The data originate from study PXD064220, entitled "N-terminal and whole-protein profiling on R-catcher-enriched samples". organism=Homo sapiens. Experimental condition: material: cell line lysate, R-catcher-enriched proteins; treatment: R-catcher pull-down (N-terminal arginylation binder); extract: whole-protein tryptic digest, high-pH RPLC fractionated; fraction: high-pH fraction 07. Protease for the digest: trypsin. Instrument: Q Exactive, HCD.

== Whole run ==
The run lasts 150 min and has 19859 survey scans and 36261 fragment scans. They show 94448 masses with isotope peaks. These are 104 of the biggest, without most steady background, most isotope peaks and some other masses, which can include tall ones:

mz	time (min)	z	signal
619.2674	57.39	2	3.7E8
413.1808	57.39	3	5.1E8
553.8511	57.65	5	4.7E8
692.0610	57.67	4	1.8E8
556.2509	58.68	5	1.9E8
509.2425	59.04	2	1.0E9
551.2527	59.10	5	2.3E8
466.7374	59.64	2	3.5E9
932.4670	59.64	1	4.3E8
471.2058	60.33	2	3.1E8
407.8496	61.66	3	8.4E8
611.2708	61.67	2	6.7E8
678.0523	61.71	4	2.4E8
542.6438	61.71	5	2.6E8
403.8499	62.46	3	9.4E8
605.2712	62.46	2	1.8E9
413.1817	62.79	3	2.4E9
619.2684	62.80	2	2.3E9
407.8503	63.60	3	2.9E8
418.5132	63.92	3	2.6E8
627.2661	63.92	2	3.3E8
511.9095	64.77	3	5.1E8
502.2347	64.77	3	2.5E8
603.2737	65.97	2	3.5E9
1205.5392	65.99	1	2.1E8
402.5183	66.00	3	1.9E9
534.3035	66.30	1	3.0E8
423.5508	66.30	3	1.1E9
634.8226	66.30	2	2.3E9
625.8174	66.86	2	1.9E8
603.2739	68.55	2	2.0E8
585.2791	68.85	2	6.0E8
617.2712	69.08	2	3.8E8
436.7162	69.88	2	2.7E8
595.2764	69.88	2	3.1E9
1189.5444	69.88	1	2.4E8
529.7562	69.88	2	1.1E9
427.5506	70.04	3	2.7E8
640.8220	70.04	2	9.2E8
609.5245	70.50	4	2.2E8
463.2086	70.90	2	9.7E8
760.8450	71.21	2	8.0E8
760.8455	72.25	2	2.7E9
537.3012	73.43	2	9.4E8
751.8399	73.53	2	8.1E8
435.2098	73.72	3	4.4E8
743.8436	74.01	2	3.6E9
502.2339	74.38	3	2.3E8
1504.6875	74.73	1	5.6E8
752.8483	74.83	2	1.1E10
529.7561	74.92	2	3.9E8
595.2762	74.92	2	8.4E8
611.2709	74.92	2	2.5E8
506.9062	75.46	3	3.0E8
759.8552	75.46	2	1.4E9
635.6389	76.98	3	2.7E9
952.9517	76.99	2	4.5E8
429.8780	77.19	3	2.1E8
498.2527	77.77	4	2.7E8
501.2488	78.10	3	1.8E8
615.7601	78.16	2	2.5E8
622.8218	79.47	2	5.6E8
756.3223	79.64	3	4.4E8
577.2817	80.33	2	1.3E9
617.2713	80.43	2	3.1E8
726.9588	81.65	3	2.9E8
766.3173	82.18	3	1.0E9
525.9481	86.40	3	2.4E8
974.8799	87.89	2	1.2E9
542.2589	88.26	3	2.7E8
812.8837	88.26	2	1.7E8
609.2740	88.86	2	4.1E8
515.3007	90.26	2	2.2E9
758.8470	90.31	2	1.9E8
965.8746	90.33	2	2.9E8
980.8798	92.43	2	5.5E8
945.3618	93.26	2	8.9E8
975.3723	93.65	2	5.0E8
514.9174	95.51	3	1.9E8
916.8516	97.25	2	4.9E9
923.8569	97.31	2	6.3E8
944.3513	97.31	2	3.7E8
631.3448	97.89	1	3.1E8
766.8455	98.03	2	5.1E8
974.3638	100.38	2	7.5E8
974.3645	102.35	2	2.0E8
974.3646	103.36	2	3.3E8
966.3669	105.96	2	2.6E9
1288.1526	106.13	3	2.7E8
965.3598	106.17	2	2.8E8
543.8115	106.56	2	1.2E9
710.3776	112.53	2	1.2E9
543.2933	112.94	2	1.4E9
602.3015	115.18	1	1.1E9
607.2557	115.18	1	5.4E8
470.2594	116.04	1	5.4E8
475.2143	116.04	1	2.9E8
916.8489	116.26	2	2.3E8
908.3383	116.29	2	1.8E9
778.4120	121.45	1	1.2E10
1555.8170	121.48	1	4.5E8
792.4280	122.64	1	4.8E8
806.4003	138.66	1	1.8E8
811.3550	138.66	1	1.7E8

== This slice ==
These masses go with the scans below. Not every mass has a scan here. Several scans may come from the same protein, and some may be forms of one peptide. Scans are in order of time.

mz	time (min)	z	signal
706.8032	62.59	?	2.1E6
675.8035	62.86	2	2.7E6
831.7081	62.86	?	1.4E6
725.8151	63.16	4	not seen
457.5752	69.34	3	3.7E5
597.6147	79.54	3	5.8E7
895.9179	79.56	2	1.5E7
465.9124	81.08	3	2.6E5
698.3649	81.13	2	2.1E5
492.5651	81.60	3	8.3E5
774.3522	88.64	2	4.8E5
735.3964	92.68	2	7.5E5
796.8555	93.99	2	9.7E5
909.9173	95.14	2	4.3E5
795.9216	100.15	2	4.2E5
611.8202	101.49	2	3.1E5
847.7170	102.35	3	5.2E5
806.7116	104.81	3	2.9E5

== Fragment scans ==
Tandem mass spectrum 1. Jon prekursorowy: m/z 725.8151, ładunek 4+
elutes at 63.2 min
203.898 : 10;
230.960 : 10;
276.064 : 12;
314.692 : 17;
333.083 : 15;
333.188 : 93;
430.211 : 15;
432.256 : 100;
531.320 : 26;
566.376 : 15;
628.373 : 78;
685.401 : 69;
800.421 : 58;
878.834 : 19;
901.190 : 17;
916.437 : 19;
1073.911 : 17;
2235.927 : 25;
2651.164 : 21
Annotated peaks: -
Ranking: unknown

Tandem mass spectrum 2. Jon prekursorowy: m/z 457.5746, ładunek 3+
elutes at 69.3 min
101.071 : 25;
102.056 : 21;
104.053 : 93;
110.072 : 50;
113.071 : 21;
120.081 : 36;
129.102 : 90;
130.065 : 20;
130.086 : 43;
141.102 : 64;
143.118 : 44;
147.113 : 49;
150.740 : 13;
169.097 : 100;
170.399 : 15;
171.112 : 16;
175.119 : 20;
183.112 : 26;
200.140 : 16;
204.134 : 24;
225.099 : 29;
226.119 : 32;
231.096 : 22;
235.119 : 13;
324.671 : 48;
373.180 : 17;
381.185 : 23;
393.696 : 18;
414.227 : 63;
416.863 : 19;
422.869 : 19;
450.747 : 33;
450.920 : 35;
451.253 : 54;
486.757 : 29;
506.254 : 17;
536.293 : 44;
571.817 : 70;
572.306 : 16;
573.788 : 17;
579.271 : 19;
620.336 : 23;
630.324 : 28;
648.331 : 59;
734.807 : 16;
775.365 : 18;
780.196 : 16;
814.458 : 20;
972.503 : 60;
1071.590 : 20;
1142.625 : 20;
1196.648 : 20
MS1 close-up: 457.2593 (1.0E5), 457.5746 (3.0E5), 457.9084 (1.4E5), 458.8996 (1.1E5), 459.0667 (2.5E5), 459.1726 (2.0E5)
Annotated peaks:
147.11 y1 +K
204.13 y2 +G
972.50 y9
486.76 y9^2+
1071.59 y10 +V
536.29 y10^2+
1142.63 y11 +A
571.82 y11^2+
620.34 y12^2+ +P
129.10 y1-H2O
130.09 y1-NH3
102.06 imm. E
104.05 imm. M
Ranking: {"MPAVGTEDRPLGK": "99%"}

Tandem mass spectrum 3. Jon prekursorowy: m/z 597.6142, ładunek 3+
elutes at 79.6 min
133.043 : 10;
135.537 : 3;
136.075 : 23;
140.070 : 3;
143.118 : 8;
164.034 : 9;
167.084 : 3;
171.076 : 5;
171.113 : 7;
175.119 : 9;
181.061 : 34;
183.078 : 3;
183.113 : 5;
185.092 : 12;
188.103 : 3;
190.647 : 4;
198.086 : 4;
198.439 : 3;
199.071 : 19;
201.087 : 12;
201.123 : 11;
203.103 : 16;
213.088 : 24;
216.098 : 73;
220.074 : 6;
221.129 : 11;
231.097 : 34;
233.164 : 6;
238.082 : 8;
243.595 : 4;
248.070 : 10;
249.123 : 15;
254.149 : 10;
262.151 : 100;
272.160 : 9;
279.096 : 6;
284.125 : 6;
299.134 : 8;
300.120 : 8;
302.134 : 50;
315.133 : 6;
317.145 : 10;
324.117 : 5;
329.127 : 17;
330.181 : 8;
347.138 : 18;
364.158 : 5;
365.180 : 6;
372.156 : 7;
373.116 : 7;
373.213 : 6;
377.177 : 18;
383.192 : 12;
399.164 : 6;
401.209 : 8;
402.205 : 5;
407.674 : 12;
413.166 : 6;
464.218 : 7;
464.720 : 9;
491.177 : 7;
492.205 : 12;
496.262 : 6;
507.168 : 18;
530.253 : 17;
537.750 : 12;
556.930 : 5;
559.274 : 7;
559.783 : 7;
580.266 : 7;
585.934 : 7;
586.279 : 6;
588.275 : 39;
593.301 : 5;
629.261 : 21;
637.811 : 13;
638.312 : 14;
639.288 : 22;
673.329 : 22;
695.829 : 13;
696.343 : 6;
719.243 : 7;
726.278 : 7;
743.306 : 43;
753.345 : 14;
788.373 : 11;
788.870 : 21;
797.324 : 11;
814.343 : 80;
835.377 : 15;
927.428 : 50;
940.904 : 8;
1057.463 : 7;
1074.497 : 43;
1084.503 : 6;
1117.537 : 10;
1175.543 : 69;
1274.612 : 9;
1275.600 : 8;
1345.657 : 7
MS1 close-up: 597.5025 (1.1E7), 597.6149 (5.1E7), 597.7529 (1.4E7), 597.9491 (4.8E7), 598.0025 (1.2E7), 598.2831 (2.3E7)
Annotated peaks:
175.12 y1 +R
262.15 y2 +S
377.18 y3 +D
492.21 y4 +D
629.26 y5 +H
315.13 y5^2+
743.31 y6 +N
372.16 y6^2+
814.34 y7 +A
407.67 y7^2+
927.43 y8 +L
464.22 y8^2+
1074.50 y9 +F
537.75 y9^2+
1175.54 y10 +T
588.28 y10^2+
1274.61 y11 +V
637.81 y11^2+
1345.66 y12 +A
673.33 y12^2+
788.37 y14^2+ +TE
216.10 b2 +SQ
317.15 b3 +T
726.28 y6-NH3
797.32 y7-NH3
399.16 y7-NH3^2+
1057.46 y9-NH3
198.09 b2-H2O
199.07 b2-NH3
299.13 b3-H2O
300.12 b3-NH3
188.10 a2
143.12 int AV-CO
171.11 int AV
183.08 int EA-H2O
183.11 int VT-H2O
201.09 int EA
201.12 int VT
203.10 int TE-CO
213.09 int TE-H2O
221.13 int TF-CO
231.10 int TE
249.12 int TF
254.15 int AVT-H2O
272.16 int AVT
284.13 int TEA-H2O
302.13 int TEA
638.31 y11^2+ M+1
788.87 y14^2+ M+1
Ranking: {"SQTEAVTFLANHDDSR": "99%"}

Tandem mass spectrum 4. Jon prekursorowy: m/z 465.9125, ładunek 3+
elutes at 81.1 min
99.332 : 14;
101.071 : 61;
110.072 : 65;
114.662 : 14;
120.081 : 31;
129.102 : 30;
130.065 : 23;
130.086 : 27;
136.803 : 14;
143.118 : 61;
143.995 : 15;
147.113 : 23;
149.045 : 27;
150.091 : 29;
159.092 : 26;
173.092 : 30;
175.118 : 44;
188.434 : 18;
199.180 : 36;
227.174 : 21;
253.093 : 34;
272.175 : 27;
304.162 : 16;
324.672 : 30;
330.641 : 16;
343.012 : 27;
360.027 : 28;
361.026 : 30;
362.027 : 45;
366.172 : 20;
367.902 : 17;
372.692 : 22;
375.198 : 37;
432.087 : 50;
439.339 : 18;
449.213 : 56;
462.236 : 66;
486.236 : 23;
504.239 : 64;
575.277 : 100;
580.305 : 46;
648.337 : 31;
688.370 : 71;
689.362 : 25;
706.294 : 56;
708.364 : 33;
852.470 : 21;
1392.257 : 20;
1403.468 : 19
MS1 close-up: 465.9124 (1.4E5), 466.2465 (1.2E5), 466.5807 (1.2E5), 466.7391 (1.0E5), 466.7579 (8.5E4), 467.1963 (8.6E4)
Annotated peaks:
175.12 y1 +R
304.16 y2 +E
375.20 y3 +A
504.24 y4 +E
575.28 y5 +A
688.37 y6 +L
253.09 b2 +HD
366.17 b3 +I
580.31 b5 +TL
708.36 b6 +Q
486.24 y4-H2O
449.21 b4-H2O
101.07 imm. Q
110.07 imm. H
Ranking: {"HDITLQLAEAER": "99%"}

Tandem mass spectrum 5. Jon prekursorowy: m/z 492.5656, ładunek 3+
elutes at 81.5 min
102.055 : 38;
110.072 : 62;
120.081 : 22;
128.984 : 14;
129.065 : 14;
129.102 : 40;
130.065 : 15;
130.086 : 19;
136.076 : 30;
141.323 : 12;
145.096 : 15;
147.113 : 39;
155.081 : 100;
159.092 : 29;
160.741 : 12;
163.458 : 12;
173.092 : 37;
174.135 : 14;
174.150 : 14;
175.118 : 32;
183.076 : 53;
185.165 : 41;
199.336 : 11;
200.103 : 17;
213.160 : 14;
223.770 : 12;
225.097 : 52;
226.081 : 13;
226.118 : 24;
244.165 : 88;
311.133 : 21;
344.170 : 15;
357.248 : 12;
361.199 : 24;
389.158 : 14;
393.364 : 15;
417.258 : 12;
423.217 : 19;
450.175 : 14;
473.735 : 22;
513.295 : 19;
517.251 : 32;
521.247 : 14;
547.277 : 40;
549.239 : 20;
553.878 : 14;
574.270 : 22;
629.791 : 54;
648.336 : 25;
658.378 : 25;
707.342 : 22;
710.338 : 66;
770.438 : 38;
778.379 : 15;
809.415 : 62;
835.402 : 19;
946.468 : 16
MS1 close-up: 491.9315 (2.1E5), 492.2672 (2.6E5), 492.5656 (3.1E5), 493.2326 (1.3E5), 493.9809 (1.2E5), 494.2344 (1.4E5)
Annotated peaks:
175.12 y1 +R
361.20 y2 +W
547.28 y3 +W
710.34 y4 +Y
809.42 y5 +V
946.47 y6 +H
473.74 y6^2+
517.25 y7^2+ +S
574.27 y8^2+ +N
344.17 y2-NH3
629.79 y9-NH3^2+
183.08 b2-H2O
311.13 b3-H2O
549.24 b9-H2O^2+
102.06 a1
173.09 a2
200.10 int AQ
225.10 int SH
110.07 imm. H
136.08 imm. Y
159.09 imm. W
Ranking: {"EAQNSHVYWWR": "99%"}

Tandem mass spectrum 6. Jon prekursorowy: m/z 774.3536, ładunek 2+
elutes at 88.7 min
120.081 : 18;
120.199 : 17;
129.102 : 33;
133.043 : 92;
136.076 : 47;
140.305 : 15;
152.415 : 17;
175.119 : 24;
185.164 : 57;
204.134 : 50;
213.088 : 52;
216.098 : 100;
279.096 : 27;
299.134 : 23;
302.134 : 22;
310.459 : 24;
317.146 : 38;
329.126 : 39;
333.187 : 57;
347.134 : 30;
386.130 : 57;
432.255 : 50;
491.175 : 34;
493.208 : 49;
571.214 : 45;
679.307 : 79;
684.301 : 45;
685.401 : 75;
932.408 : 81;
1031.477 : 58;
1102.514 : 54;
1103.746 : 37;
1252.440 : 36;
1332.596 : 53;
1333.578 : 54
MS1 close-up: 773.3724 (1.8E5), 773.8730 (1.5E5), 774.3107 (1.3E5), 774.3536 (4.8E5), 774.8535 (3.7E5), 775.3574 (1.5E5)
Compared with scan 3, the neutral mass is about 243.13 Da lighter. Shared peaks include scan 3's b2 and b3. Shifted by that mass: that scan's y5 to 386.13 (y3 here), y7 to 571.21 (y5 here), y8 to 684.30 (y6 here), y10 to 932.41 (y8 here), y11 to 1031.48 (y9 here).
Annotated peaks:
386.13 y3 +HDD
571.21 y5 +AN
684.30 y6 +L
932.41 y8 +TF
1031.48 y9 +V
1102.51 y10 +A
1332.60 y12 +TE
216.10 b2 +SQ
317.15 b3 +T
299.13 b3-H2O
302.13 int TEA
120.08 imm. F
Ranking: {"SQTEAVTFLANHDD": "99%"}

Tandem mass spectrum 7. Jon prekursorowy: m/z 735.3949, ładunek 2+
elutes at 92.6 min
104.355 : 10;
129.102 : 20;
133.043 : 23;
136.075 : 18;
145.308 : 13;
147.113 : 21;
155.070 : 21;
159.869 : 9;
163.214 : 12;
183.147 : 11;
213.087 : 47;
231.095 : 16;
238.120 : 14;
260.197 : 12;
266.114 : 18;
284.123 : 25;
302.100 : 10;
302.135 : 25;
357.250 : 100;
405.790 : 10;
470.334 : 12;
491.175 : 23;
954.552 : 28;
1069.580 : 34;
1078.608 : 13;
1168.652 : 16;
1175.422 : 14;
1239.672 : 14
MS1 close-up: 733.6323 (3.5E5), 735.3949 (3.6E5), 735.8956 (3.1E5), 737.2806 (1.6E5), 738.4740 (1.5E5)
Annotated peaks:
147.11 y1 +K
260.20 y2 +L
357.25 y3 +P
470.33 y4 +I
954.55 y9
1069.58 y10 +N[Deamidated]
1168.65 y11 +V
1239.67 y12 +A
231.10 b2 +ET
302.14 b3 +A
129.10 y1-H2O
213.09 b2-H2O
284.12 b3-H2O
Ranking: {"ETAVN[Deamidated]GQGELIPLK": "98%"}

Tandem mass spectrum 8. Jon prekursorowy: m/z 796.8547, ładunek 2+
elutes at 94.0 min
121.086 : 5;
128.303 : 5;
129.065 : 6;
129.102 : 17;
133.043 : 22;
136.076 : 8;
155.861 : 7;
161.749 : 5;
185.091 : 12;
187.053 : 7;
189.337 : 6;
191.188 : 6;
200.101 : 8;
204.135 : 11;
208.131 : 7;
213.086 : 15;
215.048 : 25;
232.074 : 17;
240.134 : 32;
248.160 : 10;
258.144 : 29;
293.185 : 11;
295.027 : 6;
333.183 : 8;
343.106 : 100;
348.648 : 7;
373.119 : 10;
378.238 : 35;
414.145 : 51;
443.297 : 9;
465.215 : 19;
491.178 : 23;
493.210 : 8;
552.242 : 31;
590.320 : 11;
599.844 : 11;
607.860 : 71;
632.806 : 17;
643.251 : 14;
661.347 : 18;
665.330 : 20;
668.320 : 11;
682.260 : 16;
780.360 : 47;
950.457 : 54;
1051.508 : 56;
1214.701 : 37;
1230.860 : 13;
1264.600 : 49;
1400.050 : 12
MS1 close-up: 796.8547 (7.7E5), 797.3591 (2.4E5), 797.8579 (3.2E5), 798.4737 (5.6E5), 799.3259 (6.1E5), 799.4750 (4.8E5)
Annotated peaks:
248.16 y2 +TK
465.22 y4 +GC[Carbamidomethyl]
552.24 y5 +S
665.33 y6 +L
780.36 y7 +D
950.46 y9 +GI
1051.51 y10 +T
215.05 b2 +C[Pyro-carbamidomethyl]A
343.11 b3 +Q
414.15 b4 +A
643.25 b6 +QT
129.10 y1-H2O
682.26 b7-H2O
187.05 a2
200.10 int AQ
240.13 int LSG-H2O
258.14 int LSG
133.04 imm. C(cam)
Ranking: {"C[Pyro-carbamidomethyl]AQAQTGIDLSGC[Carbamidomethyl]TK": "75%", "anything else": "25%"}

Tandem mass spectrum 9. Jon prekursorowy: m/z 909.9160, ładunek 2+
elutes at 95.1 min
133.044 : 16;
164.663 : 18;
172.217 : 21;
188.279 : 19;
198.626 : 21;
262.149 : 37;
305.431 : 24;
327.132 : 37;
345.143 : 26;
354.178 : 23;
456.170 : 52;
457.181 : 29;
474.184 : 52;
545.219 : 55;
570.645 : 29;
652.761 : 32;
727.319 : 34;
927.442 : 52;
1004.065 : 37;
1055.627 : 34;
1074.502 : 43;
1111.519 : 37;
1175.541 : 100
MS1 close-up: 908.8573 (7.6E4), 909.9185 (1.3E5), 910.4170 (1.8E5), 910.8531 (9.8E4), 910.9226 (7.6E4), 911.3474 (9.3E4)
Annotated peaks:
262.15 y2 +SR
927.44 y8
1074.50 y9 +F
1175.54 y10 +T
345.14 b3 +[Formyl]-SQT
474.18 b4 +E
545.22 b5 +A
327.13 b3-H2O
456.17 b4-H2O
727.32 b7-H2O
Ranking: {"[Formyl]-SQTEAVTFLANHDDSR": "40%", "anything else": "60%"}

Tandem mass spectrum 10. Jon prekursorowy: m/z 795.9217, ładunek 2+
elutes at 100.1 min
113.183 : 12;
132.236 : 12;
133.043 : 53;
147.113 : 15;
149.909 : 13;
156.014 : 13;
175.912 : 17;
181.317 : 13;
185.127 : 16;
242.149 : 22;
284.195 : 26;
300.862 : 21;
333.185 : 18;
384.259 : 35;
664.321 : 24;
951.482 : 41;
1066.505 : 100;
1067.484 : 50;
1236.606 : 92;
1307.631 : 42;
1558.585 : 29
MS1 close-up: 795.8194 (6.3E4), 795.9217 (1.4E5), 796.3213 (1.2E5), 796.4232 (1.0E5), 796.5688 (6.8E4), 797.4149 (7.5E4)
Annotated peaks:
664.32 y6
951.48 y9 +SSL
1066.51 y10 +D
1236.61 y12 +GI
1307.63 y13 +A
284.20 b3 +LGL
185.13 int LA
242.15 int GLA
Ranking: {"LGLAGIDSSLEVSSSR": "90%"}

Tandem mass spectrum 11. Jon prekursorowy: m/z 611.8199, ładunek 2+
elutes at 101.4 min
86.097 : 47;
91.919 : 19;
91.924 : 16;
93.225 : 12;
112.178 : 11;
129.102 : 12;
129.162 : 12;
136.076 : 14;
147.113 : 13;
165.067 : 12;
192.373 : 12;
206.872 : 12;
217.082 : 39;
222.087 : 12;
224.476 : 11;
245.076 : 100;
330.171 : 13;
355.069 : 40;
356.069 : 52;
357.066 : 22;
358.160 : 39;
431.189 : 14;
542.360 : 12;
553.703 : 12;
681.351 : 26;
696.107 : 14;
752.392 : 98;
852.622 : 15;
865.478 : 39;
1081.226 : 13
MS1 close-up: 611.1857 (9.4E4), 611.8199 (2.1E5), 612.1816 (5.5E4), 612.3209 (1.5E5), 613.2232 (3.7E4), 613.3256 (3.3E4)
Annotated peaks:
681.35 y5
752.39 y6 +A
865.48 y7 +I
245.08 b2 +DE
358.16 b3 +L
217.08 a2
86.10 imm. L/I
136.08 imm. Y
Ranking: {"DELIAYELTR": "90%"}

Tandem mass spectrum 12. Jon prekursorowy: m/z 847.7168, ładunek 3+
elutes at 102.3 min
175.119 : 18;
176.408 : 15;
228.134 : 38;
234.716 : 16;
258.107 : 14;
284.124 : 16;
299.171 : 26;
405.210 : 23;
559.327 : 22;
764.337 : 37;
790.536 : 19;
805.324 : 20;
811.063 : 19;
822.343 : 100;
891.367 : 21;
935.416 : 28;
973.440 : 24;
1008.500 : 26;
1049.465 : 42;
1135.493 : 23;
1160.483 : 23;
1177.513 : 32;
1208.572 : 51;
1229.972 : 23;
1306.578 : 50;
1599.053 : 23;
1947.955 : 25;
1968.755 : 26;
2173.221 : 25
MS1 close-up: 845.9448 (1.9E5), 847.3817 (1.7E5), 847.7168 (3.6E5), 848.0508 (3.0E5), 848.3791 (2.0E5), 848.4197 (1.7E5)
Annotated peaks:
175.12 y1 +R
405.21 y3 +TE
822.34 y6 +C[Carbamidomethyl]QE
935.42 y7 +I
1049.47 y8 +N
1177.51 y9 +Q
1306.58 y10 +E
891.37 y14^2+
228.13 b2 +VQ
299.17 b3 +A
559.33 b5 +FL
1135.49 b10
805.32 y6-NH3
1160.48 y9-NH3
258.11 int EQ
Ranking: {"VQAFLAEC[Carbamidomethyl]DTVEQNIC[Carbamidomethyl]QETER picked at isotope +1": "99%"}

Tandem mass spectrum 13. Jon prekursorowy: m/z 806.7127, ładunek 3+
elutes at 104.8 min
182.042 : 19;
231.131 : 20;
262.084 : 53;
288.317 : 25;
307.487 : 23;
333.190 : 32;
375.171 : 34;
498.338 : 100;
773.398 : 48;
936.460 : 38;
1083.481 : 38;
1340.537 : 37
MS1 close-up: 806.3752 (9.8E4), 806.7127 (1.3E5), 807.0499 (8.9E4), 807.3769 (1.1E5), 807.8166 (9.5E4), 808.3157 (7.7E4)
Annotated peaks:
498.34 y4
773.40 y6 +C[Carbamidomethyl]D
936.46 y7 +Y
1083.48 y8 +M[Oxidation]
262.08 b2 +TC[Carbamidomethyl]
375.17 b3 +I
Ranking: {"TC[Carbamidomethyl]IASTTQTIEQM[Oxidation]YC[Carbamidomethyl]DPLLR picked at isotope +1": "90%"}

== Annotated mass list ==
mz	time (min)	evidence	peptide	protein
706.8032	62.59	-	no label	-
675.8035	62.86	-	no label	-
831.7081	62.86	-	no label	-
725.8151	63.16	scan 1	no label	-
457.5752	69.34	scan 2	MPAVGTEDRPLGK	MED13L
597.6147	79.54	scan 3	SQTEAVTFLANHDDSR	POLDIP2
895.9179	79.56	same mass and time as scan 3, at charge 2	SQTEAVTFLANHDDSR	POLDIP2
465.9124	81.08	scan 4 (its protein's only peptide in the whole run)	HDITLQLAEAER	LUZP1 (rests on one peptide)
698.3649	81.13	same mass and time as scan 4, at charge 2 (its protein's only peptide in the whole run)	HDITLQLAEAER	LUZP1 (rests on one peptide)
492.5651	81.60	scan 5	EAQNSHVYWWR	POLDIP2
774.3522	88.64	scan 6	SQTEAVTFLANHDD	POLDIP2
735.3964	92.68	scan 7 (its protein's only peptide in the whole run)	ETAVN[Deamidated]GQGELIPLK	BLTP3A (rests on one peptide)
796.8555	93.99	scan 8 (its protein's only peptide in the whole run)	C[Pyro-carbamidomethyl]AQAQTGIDLSGC[Carbamidomethyl]TK (uncertain)	CCAR2, if the peptide is right (rests on one peptide)
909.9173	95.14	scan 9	[Formyl]-SQTEAVTFLANHDDSR (only a guess)	POLDIP2, if the peptide is right
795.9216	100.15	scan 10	LGLAGIDSSLEVSSSR	MED13L
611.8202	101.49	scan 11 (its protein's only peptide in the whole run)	DELIAYELTR	USP13 (rests on one peptide)
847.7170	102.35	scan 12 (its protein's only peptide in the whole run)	VQAFLAEC[Carbamidomethyl]DTVEQNIC[Carbamidomethyl]QETER picked at isotope +1	BAG1 (rests on one peptide)
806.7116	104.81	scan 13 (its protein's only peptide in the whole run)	TC[Carbamidomethyl]IASTTQTIEQM[Oxidation]YC[Carbamidomethyl]DPLLR picked at isotope +1	USP28 (rests on one peptide)

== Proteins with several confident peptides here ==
- Scans 2 and 10: 2 peptides of Mediator of RNA polymerase II transcription subunit 13-like (MED13L, Q71F56). These scans cover residues 508-523 and 834-846 of its 2210 residues.
- Scans 3, 5 and 6: 3 peptides of Polymerase delta-interacting protein 2 (POLDIP2, Q9Y2S7). These scans cover residues 150-165 and 254-264 of its 368 residues. Scan 9 may belong here too.